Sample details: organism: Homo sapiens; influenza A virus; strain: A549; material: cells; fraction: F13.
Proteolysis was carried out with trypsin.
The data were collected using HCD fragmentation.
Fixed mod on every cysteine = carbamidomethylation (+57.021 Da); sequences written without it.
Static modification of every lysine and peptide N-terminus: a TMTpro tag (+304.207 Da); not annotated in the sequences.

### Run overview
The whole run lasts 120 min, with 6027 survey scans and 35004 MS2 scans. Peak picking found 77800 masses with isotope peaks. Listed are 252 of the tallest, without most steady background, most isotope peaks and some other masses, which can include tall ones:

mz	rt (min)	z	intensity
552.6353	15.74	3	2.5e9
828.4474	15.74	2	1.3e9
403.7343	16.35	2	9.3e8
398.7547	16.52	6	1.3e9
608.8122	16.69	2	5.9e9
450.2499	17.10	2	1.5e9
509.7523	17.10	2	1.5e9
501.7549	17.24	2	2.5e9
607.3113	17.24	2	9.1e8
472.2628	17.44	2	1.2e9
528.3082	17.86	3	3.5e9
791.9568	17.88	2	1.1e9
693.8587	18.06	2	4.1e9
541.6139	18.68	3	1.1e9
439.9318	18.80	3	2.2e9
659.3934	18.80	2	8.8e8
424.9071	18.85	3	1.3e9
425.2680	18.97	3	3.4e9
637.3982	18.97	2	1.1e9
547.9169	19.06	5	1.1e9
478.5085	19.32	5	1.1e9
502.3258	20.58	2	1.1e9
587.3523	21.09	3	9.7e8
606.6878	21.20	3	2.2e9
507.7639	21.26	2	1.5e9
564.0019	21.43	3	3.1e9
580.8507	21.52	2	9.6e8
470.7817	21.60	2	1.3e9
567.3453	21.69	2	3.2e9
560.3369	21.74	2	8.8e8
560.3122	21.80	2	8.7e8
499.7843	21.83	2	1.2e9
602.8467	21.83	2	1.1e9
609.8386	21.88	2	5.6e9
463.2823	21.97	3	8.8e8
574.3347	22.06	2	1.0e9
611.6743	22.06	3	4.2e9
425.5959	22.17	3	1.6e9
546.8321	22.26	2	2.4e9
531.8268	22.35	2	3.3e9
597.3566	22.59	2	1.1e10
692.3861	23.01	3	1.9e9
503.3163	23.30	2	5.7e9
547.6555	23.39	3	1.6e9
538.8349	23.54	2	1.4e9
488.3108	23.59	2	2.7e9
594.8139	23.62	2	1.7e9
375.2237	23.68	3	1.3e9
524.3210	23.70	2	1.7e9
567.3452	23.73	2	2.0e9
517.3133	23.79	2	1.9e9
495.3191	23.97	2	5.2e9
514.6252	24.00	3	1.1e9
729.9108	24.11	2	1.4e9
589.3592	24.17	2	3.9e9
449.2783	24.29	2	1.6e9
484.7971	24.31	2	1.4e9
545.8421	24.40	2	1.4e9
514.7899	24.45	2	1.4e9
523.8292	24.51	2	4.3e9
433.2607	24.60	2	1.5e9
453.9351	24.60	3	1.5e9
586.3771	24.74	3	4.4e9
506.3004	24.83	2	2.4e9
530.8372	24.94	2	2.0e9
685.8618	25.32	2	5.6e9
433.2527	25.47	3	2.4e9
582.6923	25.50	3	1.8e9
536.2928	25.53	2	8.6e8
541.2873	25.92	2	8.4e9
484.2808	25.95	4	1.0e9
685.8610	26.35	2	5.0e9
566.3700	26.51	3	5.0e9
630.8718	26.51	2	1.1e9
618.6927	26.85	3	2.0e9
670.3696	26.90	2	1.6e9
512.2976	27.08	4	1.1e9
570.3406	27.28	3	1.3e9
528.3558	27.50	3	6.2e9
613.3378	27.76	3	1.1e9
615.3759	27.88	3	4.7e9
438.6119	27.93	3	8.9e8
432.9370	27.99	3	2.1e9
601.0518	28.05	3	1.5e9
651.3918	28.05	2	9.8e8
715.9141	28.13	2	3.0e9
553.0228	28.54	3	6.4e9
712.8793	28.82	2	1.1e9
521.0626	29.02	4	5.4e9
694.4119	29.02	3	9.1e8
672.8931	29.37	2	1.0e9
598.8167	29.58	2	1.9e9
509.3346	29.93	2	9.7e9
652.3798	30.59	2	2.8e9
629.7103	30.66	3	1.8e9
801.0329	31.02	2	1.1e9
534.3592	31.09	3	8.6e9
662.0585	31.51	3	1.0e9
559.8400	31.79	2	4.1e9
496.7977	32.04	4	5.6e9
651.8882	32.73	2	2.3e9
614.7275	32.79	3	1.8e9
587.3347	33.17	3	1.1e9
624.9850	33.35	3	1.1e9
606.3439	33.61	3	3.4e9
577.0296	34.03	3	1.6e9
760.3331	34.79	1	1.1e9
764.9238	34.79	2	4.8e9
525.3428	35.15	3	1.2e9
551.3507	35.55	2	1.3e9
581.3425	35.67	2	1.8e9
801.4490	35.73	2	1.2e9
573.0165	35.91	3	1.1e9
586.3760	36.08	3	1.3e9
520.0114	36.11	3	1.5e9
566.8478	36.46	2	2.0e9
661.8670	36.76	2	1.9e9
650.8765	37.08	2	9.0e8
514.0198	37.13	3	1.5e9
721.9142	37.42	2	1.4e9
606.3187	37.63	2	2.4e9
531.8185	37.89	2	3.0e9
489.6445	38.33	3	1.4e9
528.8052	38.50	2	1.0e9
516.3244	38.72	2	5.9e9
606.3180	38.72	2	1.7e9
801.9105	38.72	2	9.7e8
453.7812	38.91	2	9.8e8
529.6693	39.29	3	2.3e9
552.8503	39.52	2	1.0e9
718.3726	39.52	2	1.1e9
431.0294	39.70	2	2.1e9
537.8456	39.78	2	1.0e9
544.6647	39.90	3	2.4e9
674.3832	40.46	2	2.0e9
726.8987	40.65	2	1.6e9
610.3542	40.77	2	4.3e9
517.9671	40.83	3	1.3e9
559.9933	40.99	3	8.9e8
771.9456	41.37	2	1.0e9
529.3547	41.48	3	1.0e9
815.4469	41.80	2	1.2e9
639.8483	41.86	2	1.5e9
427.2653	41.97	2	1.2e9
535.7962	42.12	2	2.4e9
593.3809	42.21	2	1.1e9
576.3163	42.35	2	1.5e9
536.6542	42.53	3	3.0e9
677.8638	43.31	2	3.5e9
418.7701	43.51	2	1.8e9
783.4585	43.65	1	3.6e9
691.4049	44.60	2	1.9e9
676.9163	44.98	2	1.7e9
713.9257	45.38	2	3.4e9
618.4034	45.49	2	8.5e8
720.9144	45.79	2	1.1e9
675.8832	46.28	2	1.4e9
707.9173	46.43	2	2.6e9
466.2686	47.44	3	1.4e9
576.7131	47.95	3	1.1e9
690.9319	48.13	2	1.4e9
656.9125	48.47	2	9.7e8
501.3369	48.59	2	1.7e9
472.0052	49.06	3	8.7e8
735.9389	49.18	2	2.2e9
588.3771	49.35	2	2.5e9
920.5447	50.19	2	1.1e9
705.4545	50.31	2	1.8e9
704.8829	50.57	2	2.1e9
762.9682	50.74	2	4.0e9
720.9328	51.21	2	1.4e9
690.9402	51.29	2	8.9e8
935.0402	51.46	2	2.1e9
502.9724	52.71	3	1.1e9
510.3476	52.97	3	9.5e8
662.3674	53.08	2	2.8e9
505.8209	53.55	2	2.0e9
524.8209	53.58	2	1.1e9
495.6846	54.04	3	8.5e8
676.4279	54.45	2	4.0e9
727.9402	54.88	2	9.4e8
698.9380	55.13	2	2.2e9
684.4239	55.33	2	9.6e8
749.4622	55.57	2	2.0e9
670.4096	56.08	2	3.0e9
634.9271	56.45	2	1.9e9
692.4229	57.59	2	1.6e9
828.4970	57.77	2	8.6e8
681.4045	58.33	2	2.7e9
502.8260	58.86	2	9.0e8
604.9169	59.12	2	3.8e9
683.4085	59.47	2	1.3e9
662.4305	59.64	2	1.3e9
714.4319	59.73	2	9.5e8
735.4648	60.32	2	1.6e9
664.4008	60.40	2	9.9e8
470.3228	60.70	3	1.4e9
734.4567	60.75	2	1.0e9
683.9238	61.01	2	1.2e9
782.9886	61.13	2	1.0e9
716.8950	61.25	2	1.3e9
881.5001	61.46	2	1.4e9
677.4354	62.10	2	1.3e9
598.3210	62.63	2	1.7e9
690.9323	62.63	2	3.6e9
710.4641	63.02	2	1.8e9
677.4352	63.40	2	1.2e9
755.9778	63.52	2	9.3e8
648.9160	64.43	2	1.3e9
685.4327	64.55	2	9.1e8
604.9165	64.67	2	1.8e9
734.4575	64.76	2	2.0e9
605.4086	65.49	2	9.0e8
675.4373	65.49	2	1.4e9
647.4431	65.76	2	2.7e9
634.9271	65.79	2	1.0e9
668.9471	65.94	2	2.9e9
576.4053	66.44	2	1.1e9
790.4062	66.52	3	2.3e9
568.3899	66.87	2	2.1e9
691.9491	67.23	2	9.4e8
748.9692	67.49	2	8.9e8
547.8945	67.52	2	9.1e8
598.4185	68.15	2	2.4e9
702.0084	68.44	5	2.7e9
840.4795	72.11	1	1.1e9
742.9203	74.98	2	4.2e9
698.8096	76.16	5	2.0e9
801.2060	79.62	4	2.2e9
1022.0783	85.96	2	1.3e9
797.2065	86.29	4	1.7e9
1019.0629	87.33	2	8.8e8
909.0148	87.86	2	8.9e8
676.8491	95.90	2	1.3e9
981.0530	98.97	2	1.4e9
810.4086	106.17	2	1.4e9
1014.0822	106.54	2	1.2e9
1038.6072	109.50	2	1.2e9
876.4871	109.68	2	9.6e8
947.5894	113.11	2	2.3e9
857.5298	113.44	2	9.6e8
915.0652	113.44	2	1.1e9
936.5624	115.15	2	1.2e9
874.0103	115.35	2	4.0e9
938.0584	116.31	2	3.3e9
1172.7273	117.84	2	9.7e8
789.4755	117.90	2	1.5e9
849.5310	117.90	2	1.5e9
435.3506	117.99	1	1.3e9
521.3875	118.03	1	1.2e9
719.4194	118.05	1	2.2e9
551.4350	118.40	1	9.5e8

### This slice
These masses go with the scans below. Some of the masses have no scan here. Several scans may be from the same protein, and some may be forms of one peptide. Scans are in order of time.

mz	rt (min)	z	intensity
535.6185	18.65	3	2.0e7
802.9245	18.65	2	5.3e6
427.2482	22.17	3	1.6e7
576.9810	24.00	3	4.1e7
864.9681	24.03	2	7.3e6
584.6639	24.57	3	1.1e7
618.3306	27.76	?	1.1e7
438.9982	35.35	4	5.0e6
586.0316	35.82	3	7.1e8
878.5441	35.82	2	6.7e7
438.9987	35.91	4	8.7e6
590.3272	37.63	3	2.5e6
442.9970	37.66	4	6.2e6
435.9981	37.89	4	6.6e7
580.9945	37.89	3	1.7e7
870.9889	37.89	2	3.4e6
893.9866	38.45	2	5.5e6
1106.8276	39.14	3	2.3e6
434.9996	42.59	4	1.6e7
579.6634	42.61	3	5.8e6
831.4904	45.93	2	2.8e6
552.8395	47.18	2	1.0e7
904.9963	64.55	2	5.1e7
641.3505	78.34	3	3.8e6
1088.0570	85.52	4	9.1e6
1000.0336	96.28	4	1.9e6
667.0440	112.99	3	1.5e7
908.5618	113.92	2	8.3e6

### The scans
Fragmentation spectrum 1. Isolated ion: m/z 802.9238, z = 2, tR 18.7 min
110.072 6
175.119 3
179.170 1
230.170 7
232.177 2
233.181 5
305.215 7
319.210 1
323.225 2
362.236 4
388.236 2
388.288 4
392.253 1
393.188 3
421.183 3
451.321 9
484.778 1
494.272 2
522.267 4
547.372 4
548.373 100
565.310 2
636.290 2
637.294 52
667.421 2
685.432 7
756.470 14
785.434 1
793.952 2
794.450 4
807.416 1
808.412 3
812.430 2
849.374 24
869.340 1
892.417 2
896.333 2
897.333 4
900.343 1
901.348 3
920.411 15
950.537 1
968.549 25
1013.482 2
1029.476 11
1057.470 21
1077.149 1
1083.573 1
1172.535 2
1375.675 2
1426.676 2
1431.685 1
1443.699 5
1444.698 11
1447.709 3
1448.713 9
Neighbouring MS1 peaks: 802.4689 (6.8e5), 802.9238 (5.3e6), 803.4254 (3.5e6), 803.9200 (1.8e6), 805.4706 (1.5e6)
Interpretation: GCDPDAHPK
Confidence: 99%
Ion assignments:
110.072  H immonium
305.215  intact tag
362.236  b1
421.183  int. PDAH
451.321  y1
484.778  y6²⁺
494.272  a2
522.267  b2
548.373  y2
637.294  b3
667.421  y3-H2O
685.432  y3
756.470  y4
849.374  b5
892.417  a6
920.411  b6
950.537  y6-H2O
968.549  y6
1029.476  a7
1057.470  b7
1083.573  y7

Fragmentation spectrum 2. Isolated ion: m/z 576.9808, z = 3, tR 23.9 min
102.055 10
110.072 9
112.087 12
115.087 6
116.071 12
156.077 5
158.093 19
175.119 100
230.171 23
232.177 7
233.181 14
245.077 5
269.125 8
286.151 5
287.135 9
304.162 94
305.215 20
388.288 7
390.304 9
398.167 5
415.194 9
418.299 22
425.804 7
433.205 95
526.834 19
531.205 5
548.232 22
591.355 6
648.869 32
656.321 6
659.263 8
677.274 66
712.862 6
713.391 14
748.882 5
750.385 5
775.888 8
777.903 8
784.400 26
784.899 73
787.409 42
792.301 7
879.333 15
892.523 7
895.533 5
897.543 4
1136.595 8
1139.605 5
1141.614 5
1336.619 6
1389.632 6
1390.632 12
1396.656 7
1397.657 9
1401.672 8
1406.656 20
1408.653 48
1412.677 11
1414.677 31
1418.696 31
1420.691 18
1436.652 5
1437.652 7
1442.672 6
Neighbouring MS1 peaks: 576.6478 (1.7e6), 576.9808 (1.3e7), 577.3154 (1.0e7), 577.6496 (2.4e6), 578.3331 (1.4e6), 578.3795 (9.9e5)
Interpretation: LKSDEDEER
Confidence: 99%
Ion assignments:
102.055  E immonium
112.087  R-NH3 immonium
158.093  y1-NH3
175.119  y1
245.077  int. DE
286.151  y2-H2O
287.135  y2-NH3
304.162  y2
305.215  intact tag
390.304  a1
415.194  y3-H2O
418.299  b1
425.804  b2²⁺
433.205  y3
526.834  b4²⁺
531.205  y4-NH3
548.232  y4
591.355  b5²⁺
648.869  b6²⁺
656.321  y8²⁺
659.263  y5-H2O
677.274  y5
713.391  b7²⁺
792.301  y6
879.333  y7

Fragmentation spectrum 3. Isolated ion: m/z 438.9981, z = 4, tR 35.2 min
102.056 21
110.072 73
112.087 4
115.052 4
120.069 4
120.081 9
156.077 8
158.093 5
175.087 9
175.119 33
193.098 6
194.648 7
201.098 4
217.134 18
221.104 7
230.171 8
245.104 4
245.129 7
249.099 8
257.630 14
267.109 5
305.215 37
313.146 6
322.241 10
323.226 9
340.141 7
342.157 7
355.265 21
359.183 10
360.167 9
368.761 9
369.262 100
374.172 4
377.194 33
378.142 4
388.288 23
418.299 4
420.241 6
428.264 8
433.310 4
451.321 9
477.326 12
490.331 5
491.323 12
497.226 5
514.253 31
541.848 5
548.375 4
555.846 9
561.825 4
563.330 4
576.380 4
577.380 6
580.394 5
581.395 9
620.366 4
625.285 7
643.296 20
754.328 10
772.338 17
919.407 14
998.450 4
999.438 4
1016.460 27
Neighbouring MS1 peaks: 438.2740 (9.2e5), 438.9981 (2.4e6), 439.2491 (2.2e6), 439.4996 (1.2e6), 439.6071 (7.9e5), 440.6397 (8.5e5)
Interpretation: KPFEEHW(+15.99)R
Confidence: 75%
Ion assignments:
102.056  E immonium
110.072  H immonium
112.087  R-NH3 immonium
120.081  F immonium
158.093  y1-NH3
175.119  y1
217.134  int. PF-CO
245.129  int. PF
249.099  int. EH-H2O
257.630  y3²⁺
267.109  int. EH
305.215  intact tag
313.146  y4-H2O²⁺
340.141  int. HW(+15.99)
359.183  y2-H2O
360.167  y2-NH3
369.262  b1²⁺
374.172  int. PFE
377.194  y2
491.323  b3²⁺
497.226  y3-NH3
514.253  y3
555.846  b4²⁺
620.366  b5²⁺
625.285  y4-H2O
643.296  y4
754.328  y5-H2O
772.338  y5
919.407  y6
998.450  y7-H2O
999.438  y7-NH3
1016.460  y7

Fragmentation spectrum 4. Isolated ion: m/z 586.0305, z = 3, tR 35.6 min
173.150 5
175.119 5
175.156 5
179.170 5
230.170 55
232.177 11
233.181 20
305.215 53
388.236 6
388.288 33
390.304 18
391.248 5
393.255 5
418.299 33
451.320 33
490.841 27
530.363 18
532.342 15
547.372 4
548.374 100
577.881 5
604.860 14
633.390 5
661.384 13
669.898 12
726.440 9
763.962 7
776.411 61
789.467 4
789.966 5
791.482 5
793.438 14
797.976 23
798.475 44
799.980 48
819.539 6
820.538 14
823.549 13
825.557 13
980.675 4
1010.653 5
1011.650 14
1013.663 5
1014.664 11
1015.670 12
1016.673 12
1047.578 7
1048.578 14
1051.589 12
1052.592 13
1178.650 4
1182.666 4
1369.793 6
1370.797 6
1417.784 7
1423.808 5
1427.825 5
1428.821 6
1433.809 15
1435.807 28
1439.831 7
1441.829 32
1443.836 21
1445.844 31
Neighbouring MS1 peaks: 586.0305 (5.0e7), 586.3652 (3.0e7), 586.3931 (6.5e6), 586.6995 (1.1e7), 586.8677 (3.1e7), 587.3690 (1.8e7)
Interpretation: LNEDKPK
Confidence: 99%
Ion assignments:
305.215  intact tag
390.304  a1
418.299  b1
451.320  y1
490.841  y3²⁺
530.363  y2-H2O
532.342  b2
548.374  y2
604.860  b5²⁺
633.390  a3
661.384  b3
669.898  y6²⁺
776.411  b4
980.675  y3

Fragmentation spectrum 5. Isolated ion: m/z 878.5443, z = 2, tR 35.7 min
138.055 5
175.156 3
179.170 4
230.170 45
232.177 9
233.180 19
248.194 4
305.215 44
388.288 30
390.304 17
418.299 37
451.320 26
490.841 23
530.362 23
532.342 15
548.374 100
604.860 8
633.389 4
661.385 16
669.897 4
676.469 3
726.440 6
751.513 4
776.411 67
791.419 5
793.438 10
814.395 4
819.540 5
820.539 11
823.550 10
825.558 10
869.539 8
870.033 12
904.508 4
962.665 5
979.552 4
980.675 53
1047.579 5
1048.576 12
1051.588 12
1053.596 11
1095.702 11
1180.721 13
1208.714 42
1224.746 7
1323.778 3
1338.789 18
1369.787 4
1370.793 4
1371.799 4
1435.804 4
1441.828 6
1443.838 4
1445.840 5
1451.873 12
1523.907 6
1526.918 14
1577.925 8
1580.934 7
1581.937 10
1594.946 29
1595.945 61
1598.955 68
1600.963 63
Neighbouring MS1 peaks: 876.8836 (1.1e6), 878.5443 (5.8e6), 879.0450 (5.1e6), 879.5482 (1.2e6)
Same neutral mass as scan 4, in a different charge state and at about the same time. The peaks in common include scan 4's b2, b3, b4, b5²⁺, y1, y2, y3 and y6²⁺.
Interpretation: LNEDKPK
Confidence: 99%
Ion assignments:
305.215  intact tag
390.304  a1
418.299  b1
451.320  y1
530.362  y2-H2O
532.342  b2
548.374  y2
604.860  b5²⁺
633.389  a3
661.385  b3
669.897  y6²⁺
776.411  b4
791.419  int. NEDK
869.539  parent-H2O²⁺
870.033  parent-NH3²⁺
962.665  y3-H2O
980.675  y3
1095.702  y4
1180.721  a5
1208.714  b5
1224.746  y5
1338.789  y6

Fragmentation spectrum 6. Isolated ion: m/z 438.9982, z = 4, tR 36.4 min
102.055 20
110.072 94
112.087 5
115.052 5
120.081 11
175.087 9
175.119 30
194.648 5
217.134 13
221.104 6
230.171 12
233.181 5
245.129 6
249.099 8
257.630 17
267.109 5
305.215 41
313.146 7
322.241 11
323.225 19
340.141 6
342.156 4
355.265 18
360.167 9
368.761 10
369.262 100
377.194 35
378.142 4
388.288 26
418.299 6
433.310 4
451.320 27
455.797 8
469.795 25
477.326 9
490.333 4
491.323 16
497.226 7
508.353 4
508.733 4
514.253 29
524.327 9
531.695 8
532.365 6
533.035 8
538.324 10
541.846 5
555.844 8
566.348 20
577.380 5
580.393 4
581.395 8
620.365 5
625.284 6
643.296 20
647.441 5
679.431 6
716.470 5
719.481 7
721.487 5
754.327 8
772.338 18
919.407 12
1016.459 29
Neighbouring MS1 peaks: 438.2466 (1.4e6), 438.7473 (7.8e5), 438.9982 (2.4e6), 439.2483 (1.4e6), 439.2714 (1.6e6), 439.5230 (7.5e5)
Interpretation: KPFEEHW(+15.99)R
Confidence: 75%
Ion assignments:
102.055  E immonium
110.072  H immonium
112.087  R-NH3 immonium
120.081  F immonium
175.119  y1
217.134  int. PF-CO
245.129  int. PF
249.099  int. EH-H2O
257.630  y3²⁺
267.109  int. EH
305.215  intact tag
313.146  y4-H2O²⁺
340.141  int. HW(+15.99)
360.167  y2-NH3
369.262  b1²⁺
377.194  y2
491.323  b3²⁺
497.226  y3-NH3
508.733  y7²⁺
514.253  y3
555.844  b4²⁺
620.365  b5²⁺
625.284  y4-H2O
643.296  y4
754.327  y5-H2O
772.338  y5
919.407  y6
1016.459  y7

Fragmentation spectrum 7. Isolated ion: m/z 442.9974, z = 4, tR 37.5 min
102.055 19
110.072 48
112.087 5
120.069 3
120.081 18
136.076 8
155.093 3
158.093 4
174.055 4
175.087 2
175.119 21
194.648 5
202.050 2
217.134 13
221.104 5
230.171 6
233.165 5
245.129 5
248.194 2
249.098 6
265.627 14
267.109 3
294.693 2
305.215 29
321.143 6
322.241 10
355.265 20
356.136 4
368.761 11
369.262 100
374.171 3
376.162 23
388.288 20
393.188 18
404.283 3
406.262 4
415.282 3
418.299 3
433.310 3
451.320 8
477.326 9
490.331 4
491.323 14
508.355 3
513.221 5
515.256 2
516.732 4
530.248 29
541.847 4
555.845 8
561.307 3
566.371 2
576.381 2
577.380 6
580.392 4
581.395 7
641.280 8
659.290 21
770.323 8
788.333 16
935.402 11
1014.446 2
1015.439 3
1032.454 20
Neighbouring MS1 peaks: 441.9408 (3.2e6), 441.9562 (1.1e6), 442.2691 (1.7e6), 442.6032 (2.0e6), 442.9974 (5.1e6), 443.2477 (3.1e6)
Interpretation: KPFEEHW(+31.99)R
Confidence: 90%
Ion assignments:
102.055  E immonium
110.072  H immonium
112.087  R-NH3 immonium
120.081  F immonium
158.093  y1-NH3
175.119  y1
217.134  int. PF-CO
245.129  int. PF
249.098  int. EH-H2O
265.627  y3²⁺
267.109  int. EH
305.215  intact tag
321.143  y4-H2O²⁺
356.136  int. HW(+31.99)
369.262  b1²⁺
374.171  int. PFE
376.162  y2-NH3
393.188  y2
491.323  b3²⁺
513.221  y3-NH3
516.732  y7²⁺
530.248  y3
555.845  b4²⁺
641.280  y4-H2O
659.290  y4
770.323  y5-H2O
788.333  y5
935.402  y6
1014.446  y7-H2O
1032.454  y7

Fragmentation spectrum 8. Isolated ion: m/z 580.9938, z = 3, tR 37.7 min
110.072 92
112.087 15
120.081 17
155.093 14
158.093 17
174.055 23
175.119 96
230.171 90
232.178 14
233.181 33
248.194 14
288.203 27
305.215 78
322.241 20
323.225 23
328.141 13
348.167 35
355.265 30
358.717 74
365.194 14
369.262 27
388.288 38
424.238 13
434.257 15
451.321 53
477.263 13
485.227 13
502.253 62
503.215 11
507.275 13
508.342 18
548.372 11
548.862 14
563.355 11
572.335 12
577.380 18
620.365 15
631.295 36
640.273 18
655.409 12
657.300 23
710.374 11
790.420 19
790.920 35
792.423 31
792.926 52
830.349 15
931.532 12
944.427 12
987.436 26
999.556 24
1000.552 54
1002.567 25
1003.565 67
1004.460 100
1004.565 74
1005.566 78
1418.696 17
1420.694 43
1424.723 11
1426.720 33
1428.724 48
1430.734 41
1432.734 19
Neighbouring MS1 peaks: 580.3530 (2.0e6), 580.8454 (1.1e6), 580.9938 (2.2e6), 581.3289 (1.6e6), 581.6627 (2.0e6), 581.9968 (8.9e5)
Compared with scan 7, the neutral mass is about 28.00 Da lighter. The peaks in common include scan 7's b1²⁺ and y1. Shifted by that mass: that scan's y2 to 365.194, y3 to 502.253, y4 to 631.295, y7 to 1004.460.
Interpretation: KPFEEHW(+3.99)R
Confidence: 90%
Ion assignments:
110.072  H immonium
112.087  R-NH3 immonium
120.081  F immonium
158.093  y1-NH3
175.119  y1
305.215  intact tag
348.167  y2-NH3
365.194  y2
369.262  b1²⁺
485.227  y3-NH3
502.253  y3
503.215  int. PFEE
620.365  b5²⁺
631.295  y4
640.273  int. PFEEH
830.349  int. PFEEHW(+3.99)
987.436  y7-NH3
1004.460  y7

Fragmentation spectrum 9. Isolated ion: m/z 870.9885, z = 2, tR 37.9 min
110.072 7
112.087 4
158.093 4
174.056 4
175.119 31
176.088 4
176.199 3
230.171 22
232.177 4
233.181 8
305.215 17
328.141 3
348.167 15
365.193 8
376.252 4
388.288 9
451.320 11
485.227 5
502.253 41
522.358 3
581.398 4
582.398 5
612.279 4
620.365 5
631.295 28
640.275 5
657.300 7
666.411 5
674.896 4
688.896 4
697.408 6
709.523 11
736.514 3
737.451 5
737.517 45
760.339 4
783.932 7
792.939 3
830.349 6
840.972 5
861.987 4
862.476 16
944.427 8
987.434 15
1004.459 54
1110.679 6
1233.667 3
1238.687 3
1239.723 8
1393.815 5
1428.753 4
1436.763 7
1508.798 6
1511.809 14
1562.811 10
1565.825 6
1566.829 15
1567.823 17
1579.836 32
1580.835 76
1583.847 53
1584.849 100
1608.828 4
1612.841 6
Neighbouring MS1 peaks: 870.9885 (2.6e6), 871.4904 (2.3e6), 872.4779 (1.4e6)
Same neutral mass as scan 8, at another charge and at about the same time. The peaks in common include that scan's b5²⁺, y1, y2, y3, y4 and y7.
Interpretation: KPFEEHW(+3.99)R
Confidence: 90%
Ion assignments:
110.072  H immonium
112.087  R-NH3 immonium
158.093  y1-NH3
175.119  y1
305.215  intact tag
348.167  y2-NH3
365.193  y2
485.227  y3-NH3
502.253  y3
620.365  b5²⁺
631.295  y4
640.275  int. PFEEH
688.896  b6²⁺
709.523  a1
737.517  b1
760.339  y5
783.932  b7²⁺
830.349  int. PFEEHW(+3.99)
861.987  parent-H2O²⁺
862.476  parent-NH3²⁺
987.434  y7-NH3
1004.459  y7
1110.679  b4
1239.723  b5

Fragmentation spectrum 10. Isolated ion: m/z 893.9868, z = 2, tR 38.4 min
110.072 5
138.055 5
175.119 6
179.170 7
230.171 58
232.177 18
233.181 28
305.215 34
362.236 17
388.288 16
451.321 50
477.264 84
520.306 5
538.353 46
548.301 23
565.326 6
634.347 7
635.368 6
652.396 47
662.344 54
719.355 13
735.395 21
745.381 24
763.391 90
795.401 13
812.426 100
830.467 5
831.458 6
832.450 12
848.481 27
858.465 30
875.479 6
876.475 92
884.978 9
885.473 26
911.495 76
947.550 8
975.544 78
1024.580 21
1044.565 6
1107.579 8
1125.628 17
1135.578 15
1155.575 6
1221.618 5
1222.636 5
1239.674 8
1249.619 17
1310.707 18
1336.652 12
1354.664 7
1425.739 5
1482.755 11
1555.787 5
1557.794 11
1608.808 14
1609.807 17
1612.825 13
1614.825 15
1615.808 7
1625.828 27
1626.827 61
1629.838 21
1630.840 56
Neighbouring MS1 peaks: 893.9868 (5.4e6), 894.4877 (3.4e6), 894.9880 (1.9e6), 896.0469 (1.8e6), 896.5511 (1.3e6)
Interpretation: GDANTIVCNSK
Confidence: 99%
Ion assignments:
305.215  intact tag
362.236  b1
451.321  y1
477.264  b2
520.306  a3
538.353  y2
548.301  b3
634.347  a4
635.368  y3-NH3
652.396  y3
662.344  b4
735.395  a5
745.381  b5-H2O
763.391  b5
795.401  y4-NH3
812.426  y4
848.481  a6
858.465  b6-H2O
876.475  b6
884.978  parent-H2O²⁺
885.473  parent-NH3²⁺
911.495  y5
947.550  a7
975.544  b7
1024.580  y6
1107.579  a8
1125.628  y7
1135.578  b8
1221.618  a9
1222.636  y8-NH3
1239.674  y8
1249.619  b9
1310.707  y9
1336.652  b10
1425.739  y10

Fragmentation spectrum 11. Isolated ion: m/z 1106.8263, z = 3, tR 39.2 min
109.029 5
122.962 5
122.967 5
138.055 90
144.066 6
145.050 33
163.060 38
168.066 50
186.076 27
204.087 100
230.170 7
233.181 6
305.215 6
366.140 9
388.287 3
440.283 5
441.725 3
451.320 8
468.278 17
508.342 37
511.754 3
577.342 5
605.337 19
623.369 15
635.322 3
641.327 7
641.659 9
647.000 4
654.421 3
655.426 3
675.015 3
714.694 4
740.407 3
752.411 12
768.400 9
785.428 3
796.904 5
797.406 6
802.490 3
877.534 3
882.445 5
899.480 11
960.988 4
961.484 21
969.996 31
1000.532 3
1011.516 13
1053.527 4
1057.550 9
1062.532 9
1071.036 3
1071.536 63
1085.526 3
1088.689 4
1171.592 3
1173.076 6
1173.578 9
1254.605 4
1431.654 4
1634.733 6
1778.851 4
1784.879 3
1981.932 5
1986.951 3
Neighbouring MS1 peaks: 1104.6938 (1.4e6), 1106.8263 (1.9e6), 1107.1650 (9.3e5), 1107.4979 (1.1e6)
Interpretation: YHYN(+1378.48)GTFEDGK with an M+1 precursor
Confidence: 90%
Ion assignments:
138.055  HexNAc fragment
144.066  HexNAc fragment
168.066  HexNAc-2H2O
186.076  HexNAc-H2O
204.087  HexNAc
305.215  intact tag
366.140  HexHexNAc
440.283  a1
441.725  b4²⁺
451.320  y1
468.278  b1
508.342  y2
511.754  b6-H2O²⁺
577.342  a2
605.337  b2
623.369  y3
647.000  Y0³⁺
714.694  Y1³⁺
740.407  a3
752.411  y4
768.400  b3
882.445  b4
899.480  y5
969.996  Y0²⁺
1000.532  y6
1057.550  y7
1071.536  Y1²⁺
1171.592  y8
1173.076  Y2²⁺
1173.578  Y2²⁺ 13C
1431.654  b9

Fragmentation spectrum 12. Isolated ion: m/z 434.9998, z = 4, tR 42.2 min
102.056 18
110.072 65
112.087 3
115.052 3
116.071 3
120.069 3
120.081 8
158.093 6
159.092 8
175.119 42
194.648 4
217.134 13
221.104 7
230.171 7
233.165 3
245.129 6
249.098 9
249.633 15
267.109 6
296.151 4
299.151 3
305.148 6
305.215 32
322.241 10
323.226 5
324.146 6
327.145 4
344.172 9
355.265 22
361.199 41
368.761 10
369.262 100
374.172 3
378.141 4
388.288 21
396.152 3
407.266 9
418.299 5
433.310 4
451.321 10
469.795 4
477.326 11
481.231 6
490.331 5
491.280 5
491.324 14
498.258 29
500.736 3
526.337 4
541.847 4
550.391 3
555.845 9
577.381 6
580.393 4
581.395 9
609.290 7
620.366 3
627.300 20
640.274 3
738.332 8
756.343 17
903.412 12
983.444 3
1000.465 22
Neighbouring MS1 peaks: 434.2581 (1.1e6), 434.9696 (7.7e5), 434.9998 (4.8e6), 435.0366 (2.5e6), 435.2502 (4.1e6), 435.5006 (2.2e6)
Compared with scan 8, the neutral mass is about 3.99 Da lighter. The peaks in common include scan 8's b1²⁺, b5²⁺ and y1. Shifted by that mass: scan 8's y2 to 361.199, y3 to 498.258, y4 to 627.300, y7 to 1000.465.
Interpretation: KPFEEHWR
Confidence: 99%
Ion assignments:
102.056  E immonium
110.072  H immonium
112.087  R-NH3 immonium
120.081  F immonium
158.093  y1-NH3
159.092  W immonium
175.119  y1
217.134  int. PF-CO
245.129  int. PF
249.098  int. EH-H2O
249.633  y3²⁺
267.109  int. EH
296.151  int. HW-CO
305.148  y4-H2O²⁺
305.215  intact tag
324.146  int. HW
344.172  y2-NH3
361.199  y2
369.262  b1²⁺
374.172  int. PFE
378.141  int. EEH-H2O
396.152  int. EEH
481.231  y3-NH3
491.324  b3²⁺
498.258  y3
500.736  y7²⁺
555.845  b4²⁺
609.290  y4-H2O
620.366  b5²⁺
627.300  y4
640.274  int. PFEEH
738.332  y5-H2O
756.343  y5
903.412  y6
983.444  y7-NH3
1000.465  y7

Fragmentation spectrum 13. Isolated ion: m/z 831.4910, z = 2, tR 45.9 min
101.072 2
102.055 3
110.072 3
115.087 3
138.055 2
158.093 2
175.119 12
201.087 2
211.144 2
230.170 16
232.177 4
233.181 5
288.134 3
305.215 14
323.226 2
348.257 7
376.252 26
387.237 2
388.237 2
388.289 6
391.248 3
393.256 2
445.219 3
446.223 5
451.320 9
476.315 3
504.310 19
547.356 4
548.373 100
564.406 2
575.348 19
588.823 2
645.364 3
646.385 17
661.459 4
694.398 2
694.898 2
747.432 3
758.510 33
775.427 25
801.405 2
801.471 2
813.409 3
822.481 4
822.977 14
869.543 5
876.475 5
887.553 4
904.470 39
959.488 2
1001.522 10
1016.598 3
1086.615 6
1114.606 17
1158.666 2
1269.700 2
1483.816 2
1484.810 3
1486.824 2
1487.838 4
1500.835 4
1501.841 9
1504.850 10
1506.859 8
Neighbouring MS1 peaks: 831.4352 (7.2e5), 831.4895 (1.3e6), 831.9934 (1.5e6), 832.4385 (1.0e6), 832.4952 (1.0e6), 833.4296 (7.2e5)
Interpretation: AQAAEEPLPK
Confidence: 99%
Ion assignments:
101.072  Q immonium
102.055  E immonium
201.087  int. AE
211.144  int. PL
305.215  intact tag
348.257  a1
376.252  b1
451.320  y1
476.315  a2
504.310  b2
547.356  a3
548.373  y2
575.348  b3
646.385  b4
661.459  y3
747.432  a5
758.510  y4
775.427  b5
822.481  parent-H2O²⁺
822.977  parent-NH3²⁺
869.543  y5-H2O
876.475  a6
887.553  y5
904.470  b6
1001.522  b7
1016.598  y6
1086.615  a8
1114.606  b8
1158.666  y8
1269.700  y9-NH3

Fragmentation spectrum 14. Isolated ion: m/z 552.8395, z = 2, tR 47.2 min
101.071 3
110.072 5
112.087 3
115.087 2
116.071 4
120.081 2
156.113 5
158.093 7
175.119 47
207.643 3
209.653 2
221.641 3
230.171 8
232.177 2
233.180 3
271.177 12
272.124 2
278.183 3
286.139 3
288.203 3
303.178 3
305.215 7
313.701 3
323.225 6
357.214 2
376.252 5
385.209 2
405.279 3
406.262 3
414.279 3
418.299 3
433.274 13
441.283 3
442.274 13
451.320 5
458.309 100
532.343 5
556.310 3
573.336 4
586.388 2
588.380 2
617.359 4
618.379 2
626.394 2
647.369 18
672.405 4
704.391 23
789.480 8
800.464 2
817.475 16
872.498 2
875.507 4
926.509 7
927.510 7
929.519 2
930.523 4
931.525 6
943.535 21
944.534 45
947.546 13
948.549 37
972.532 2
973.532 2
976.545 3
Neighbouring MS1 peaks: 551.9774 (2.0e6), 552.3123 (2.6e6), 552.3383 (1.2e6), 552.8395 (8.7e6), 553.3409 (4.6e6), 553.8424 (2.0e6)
Interpretation: QVDGLIR
Confidence: 99%
Ion assignments:
101.071  Q immonium
112.087  R-NH3 immonium
158.093  y1-NH3
175.119  y1
271.177  y2-NH3
272.124  int. VDG
286.139  int. DGL
288.203  y2
305.215  intact tag
385.209  int. VDGL
405.279  a1
433.274  b1
441.283  y4-NH3
458.309  y4
532.343  b2
556.310  y5-NH3
573.336  y5
647.369  b3
672.405  y6
704.391  b4
789.480  a5
817.475  b5

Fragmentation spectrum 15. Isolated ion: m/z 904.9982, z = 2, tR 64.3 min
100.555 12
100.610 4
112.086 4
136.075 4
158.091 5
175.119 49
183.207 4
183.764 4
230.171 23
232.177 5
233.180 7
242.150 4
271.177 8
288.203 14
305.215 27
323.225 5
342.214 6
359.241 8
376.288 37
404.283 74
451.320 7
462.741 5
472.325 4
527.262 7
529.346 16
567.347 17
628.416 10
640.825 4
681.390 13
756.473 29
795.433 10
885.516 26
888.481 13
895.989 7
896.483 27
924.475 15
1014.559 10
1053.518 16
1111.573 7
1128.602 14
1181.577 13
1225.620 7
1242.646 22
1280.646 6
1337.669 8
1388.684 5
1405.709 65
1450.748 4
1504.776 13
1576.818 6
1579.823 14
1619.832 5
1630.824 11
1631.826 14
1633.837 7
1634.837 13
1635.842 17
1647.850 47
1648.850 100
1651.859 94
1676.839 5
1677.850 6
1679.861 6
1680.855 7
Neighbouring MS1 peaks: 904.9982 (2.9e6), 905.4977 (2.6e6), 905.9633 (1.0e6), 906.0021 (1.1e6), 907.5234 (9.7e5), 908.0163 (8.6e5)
Interpretation: VYNNEEQVGLAIR
Confidence: 99%
Ion assignments:
112.086  R-NH3 immonium
136.075  Y immonium
158.091  y1-NH3
175.119  y1
242.150  int. GLA
271.177  y2-NH3
288.203  y2
305.215  intact tag
342.214  y3-NH3
359.241  y3
376.288  a1
404.283  b1
472.325  y4
529.346  y5
567.347  b2
628.416  y6
681.390  b3
756.473  y7
795.433  b4
885.516  y8
895.989  parent-H2O²⁺
896.483  parent-NH3²⁺
924.475  b5
1014.559  y9
1053.518  b6
1111.573  y10-NH3
1128.602  y10
1181.577  b7
1225.620  y11-NH3
1242.646  y11
1280.646  b8
1337.669  b9
1388.684  y12-NH3
1405.709  y12
1450.748  b10

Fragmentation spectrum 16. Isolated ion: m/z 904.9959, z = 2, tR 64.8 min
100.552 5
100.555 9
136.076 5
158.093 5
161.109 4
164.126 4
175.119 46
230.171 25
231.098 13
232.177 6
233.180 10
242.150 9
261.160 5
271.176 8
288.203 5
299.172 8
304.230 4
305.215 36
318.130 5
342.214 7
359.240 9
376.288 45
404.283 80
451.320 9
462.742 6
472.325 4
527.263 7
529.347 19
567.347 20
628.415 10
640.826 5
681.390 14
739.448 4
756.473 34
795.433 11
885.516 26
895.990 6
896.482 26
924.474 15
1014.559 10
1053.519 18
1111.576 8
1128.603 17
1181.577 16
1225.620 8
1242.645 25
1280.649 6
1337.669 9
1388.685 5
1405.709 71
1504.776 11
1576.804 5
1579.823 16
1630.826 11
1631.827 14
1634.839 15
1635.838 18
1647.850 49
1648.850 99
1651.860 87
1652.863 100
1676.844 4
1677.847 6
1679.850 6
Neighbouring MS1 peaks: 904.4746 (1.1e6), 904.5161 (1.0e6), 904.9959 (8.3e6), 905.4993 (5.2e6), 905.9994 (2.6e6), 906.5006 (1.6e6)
Same precursor as scan 15. The peaks in common include that scan's y5, y6, y7, y8, y9, y10, y11 and y12.
Interpretation: VYNNEEQVGLAIR
Confidence: 99%
Ion assignments:
136.076  Y immonium
158.093  y1-NH3
175.119  y1
242.150  int. GLA
271.176  y2-NH3
288.203  y2
305.215  intact tag
342.214  y3-NH3
359.240  y3
376.288  a1
404.283  b1
472.325  y4
529.347  y5
567.347  b2
628.415  y6
681.390  b3
739.448  y7-NH3
756.473  y7
795.433  b4
885.516  y8
895.990  parent-H2O²⁺
896.482  parent-NH3²⁺
924.474  b5
1014.559  y9
1053.519  b6
1111.576  y10-NH3
1128.603  y10
1181.577  b7
1225.620  y11-NH3
1242.645  y11
1280.649  b8
1337.669  b9
1388.685  y12-NH3
1405.709  y12
1504.776  b11-NH3

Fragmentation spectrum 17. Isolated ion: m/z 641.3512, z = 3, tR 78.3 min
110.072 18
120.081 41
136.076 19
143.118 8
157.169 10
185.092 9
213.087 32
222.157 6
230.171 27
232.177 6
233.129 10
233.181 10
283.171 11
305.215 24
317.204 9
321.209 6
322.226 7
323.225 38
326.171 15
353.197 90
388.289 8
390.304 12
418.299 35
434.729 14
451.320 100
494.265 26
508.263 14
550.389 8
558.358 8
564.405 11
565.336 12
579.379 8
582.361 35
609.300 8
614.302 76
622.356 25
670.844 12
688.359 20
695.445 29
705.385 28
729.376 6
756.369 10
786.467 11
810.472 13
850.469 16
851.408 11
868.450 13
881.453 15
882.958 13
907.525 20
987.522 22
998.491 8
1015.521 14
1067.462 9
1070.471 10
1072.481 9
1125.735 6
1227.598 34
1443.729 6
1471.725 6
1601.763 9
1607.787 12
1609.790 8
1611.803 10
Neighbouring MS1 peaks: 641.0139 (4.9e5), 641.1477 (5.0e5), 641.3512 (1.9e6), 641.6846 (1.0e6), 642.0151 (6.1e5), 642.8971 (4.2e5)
Interpretation: REDYFPDLMK
Confidence: 99%
Ion assignments:
120.081  F immonium
136.076  Y immonium
185.092  int. PD-CO
213.087  int. PD
283.171  y2-NH3²⁺
305.215  intact tag
326.171  int. PDL
353.197  b3²⁺
434.729  b4²⁺
451.320  y1
508.263  b5²⁺
565.336  y2-NH3
582.361  y2
614.302  b7²⁺
670.844  b8²⁺
688.359  b3-NH3
695.445  y3
705.385  b3
810.472  y4
868.450  b4
907.525  y5
987.522  a5
998.491  b5-NH3
1015.521  b5
1227.598  b7
1443.729  a9
1471.725  b9

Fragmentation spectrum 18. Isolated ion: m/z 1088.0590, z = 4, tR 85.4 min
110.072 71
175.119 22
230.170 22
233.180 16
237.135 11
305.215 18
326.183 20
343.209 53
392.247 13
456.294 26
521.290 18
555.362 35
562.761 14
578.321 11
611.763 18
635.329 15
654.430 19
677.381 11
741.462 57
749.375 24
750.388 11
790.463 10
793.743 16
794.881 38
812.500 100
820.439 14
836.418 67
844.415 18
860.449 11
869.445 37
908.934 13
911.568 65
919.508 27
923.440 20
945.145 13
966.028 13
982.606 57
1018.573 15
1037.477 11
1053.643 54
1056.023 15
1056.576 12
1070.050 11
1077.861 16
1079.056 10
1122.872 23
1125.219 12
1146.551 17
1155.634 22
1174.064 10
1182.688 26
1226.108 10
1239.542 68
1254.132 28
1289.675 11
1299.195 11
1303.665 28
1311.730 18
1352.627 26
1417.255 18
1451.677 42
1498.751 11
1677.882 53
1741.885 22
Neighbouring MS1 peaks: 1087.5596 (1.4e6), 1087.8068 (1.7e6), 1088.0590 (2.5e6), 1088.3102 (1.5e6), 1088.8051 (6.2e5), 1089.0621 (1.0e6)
Interpretation: SENNSSNSDIVHVEKEEVPEGM(+15.99)EEAAVASVVLPAR with an M+2 precursor
Confidence: 99%
Ion assignments:
110.072  H immonium
175.119  y1
237.135  int. VH
305.215  intact tag
326.183  y3-NH3
343.209  y3
392.247  b1
456.294  y4
521.290  b2
555.362  y5
635.329  b3
654.430  y6
741.462  y7
749.375  b4
750.388  b15³⁺
790.463  int. VEKE
794.881  b12²⁺
812.500  y8
820.439  int. EKEE
844.415  b13²⁺
869.445  b18³⁺
908.934  b14²⁺
911.568  y9
923.440  b6
982.606  y10
1037.477  b7
1053.643  y11
1182.688  y12
1239.542  b9
1254.132  b17²⁺
1303.665  b18²⁺
1311.730  y13
1352.627  b10
1498.751  y15-NH3
1677.882  y17-CH4SO
1741.885  y17

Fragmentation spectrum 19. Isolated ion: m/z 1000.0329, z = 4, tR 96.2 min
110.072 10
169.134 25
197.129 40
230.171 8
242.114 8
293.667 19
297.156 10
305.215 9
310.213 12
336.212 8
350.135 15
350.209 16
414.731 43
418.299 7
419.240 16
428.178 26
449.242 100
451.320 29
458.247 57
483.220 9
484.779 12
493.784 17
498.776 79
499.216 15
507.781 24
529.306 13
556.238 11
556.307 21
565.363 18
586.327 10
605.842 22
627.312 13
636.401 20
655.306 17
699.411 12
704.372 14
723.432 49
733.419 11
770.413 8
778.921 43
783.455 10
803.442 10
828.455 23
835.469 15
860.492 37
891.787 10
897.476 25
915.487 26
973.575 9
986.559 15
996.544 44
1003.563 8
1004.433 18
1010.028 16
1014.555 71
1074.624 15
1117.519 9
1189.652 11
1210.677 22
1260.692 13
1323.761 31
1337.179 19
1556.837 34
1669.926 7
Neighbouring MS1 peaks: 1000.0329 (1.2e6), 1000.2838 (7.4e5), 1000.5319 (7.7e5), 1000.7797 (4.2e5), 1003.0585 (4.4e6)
Interpretation: SHGLESVPVLPGSGEAGVSFDLPAQADTLHSANK with an M+1 precursor
Confidence: 99%
Ion assignments:
110.072  H immonium
169.134  int. VP-CO
197.129  int. VP
242.114  int. PGS
293.667  b3²⁺
297.156  int. PAQ
305.215  intact tag
310.213  int. PVL
350.135  int. SFD
350.209  b4²⁺
414.731  b5²⁺
428.178  int. PGSGE
449.242  b6-H2O²⁺
451.320  y1
458.247  b6²⁺
483.220  int. PAQAD
498.776  b7-H2O²⁺
499.216  int. PGSGEA
507.781  b7²⁺
529.306  b2
556.307  b8²⁺
565.363  y2
586.327  b3
605.842  b9²⁺
636.401  y3
699.411  b4
723.432  y4
770.413  y12-NH3²⁺
778.921  y12²⁺
828.455  b5
835.469  y13²⁺
860.492  y5
891.787  y24³⁺
897.476  b6-H2O
915.487  b6
973.575  y6
986.559  a7
996.544  b7-H2O
1010.028  y16²⁺
1014.555  b7
1074.624  y7
1189.652  y8
1210.677  b9
1260.692  y9
1323.761  b10
1337.179  y24²⁺
1556.837  y12
1669.926  y13

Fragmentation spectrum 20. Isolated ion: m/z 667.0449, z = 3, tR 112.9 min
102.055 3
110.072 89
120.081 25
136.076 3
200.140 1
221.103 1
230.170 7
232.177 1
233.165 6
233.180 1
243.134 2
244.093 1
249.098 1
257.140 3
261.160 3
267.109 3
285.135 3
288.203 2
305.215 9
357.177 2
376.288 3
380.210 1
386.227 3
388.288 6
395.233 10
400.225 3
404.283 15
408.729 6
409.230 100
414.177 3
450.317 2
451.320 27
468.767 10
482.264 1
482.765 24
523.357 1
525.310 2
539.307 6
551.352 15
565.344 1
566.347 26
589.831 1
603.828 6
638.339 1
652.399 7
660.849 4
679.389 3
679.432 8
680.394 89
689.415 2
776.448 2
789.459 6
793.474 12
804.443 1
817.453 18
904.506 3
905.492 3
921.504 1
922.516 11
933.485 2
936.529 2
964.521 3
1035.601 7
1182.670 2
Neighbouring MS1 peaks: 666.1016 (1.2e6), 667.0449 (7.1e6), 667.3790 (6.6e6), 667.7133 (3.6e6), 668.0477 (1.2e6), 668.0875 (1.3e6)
Interpretation: VFEHFLENLDK
Confidence: 99%
Ion assignments:
102.055  E immonium
110.072  H immonium
120.081  F immonium
233.165  int. FL-CO
243.134  int. LE
244.093  int. EN
249.098  int. EH-H2O
257.140  int. HF-CO
261.160  int. FL
267.109  int. EH
285.135  int. HF
305.215  intact tag
357.177  int. LEN
376.288  a1
400.225  b4-H2O²⁺
404.283  b1
409.230  b4²⁺
414.177  int. FEH
451.320  y1
482.765  b5²⁺
523.357  a2
539.307  b6²⁺
551.352  b2
566.347  y2
603.828  b7²⁺
652.399  a3
660.849  b8²⁺
679.432  y3
680.394  b3
776.448  y4-NH3
789.459  a4
793.474  y4
817.453  b4
904.506  y5-H2O
905.492  y5-NH3
922.516  y5
936.529  a5
964.521  b5
1035.601  y6
1182.670  y7

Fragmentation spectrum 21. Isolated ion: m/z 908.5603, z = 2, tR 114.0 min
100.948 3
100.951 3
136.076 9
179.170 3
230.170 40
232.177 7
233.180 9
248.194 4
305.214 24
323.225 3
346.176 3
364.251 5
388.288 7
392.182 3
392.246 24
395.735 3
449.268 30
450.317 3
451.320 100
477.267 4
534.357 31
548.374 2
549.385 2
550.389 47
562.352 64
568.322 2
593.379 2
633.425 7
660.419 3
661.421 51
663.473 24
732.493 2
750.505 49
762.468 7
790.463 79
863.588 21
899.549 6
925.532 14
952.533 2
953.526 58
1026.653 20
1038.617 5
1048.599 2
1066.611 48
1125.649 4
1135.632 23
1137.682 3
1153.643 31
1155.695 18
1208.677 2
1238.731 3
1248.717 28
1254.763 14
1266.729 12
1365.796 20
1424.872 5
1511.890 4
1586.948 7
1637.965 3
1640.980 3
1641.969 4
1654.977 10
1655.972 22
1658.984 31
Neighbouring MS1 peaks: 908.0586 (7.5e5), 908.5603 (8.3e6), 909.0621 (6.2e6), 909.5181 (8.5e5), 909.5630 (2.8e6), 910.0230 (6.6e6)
Interpretation: SGIVEYLSLVK
Confidence: 99%
Ion assignments:
136.076  Y immonium
305.214  intact tag
364.251  a1
392.182  int. VEY
392.246  b1
449.268  b2
451.320  y1
534.357  a3
550.389  y2
562.352  b3
633.425  a4
661.421  b4
663.473  y3
732.493  y4-H2O
750.505  y4
762.468  a5
790.463  b5
863.588  y5
899.549  parent-H2O²⁺
925.532  a6
953.526  b6
1026.653  y6
1038.617  a7
1048.599  b7-H2O
1066.611  b7
1125.649  a8
1135.632  b8-H2O
1137.682  y7-H2O
1153.643  b8
1155.695  y7
1238.731  a9
1248.717  b9-H2O
1254.763  y8
1266.729  b9
1365.796  b10
1424.872  y10

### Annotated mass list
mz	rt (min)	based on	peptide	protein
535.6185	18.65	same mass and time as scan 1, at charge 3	GCDPDAHPK	WASHC2C
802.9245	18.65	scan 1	GCDPDAHPK	WASHC2C
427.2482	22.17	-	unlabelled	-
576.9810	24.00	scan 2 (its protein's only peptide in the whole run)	LKSDEDEER	FKBP10 (rests on one peptide)
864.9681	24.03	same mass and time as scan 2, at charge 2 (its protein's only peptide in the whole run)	LKSDEDEER	FKBP10 (rests on one peptide)
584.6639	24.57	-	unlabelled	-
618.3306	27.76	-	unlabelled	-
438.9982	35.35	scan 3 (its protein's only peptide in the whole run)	KPFEEHW(+15.99)R (uncertain)	SDHA, if the peptide is right (rests on one peptide)
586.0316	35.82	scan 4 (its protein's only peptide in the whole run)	LNEDKPK	FKBP3 (rests on one peptide)
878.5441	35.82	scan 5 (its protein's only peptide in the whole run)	LNEDKPK	FKBP3 (rests on one peptide)
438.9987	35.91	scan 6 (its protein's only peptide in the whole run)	KPFEEHW(+15.99)R (uncertain)	SDHA, if the peptide is right (rests on one peptide)
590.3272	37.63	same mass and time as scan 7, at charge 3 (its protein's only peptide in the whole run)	KPFEEHW(+31.99)R	SDHA (rests on one peptide)
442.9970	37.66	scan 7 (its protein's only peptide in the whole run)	KPFEEHW(+31.99)R	SDHA (rests on one peptide)
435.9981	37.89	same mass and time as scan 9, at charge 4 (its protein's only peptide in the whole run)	KPFEEHW(+3.99)R	SDHA (rests on one peptide)
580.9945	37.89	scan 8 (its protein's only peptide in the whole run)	KPFEEHW(+3.99)R	SDHA (rests on one peptide)
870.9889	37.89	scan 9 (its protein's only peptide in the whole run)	KPFEEHW(+3.99)R	SDHA (rests on one peptide)
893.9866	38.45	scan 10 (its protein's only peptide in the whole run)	GDANTIVCNSK	LGALS1 (rests on one peptide)
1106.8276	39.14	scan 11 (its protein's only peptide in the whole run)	YHYN(+1378.48)GTFEDGK with an M+1 precursor	FKBP10 (rests on one peptide)
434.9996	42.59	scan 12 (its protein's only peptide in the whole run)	KPFEEHWR	SDHA (rests on one peptide)
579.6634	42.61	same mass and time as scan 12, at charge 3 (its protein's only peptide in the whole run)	KPFEEHWR	SDHA (rests on one peptide)
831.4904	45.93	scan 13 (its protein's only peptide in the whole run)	AQAAEEPLPK	MAP3K21 (rests on one peptide)
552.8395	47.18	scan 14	QVDGLIR	WASHC2C (or a close relative)
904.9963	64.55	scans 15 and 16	VYNNEEQVGLAIR	AKR1C2
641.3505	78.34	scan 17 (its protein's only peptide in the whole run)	REDYFPDLMK	SETD3 (rests on one peptide)
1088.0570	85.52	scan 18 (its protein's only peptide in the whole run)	SENNSSNSDIVHVEKEEVPEGM(+15.99)EEAAVASVVLPAR with an M+2 precursor	BCL2L13 (rests on one peptide)
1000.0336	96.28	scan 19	SHGLESVPVLPGSGEAGVSFDLPAQADTLHSANK with an M+1 precursor	WASHC2C (or a close relative)
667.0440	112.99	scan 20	VFEHFLENLDK	PRIM1
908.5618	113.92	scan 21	SGIVEYLSLVK	PRIM1

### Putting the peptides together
- Scans 1, 14 and 19: 3 peptides of WASH complex subunit 2C (WASHC2C, Q9Y4E1). These scans cover residues 64-70, 827-835 and 996-1029 of its 1341 residues. 2 of the peptides could also come from a close relative.
- Scans 2 and 11: 2 peptides of Peptidyl-prolyl cis-trans isomerase FKBP10 (FKBP10, Q96AY3). These scans cover residues 67-77 and 569-577 of its 582 residues.
- Scans 20 and 21: 2 peptides of DNA primase small subunit (PRIM1, P49642). These scans cover residues 183-193 and 394-404 of its 420 residues.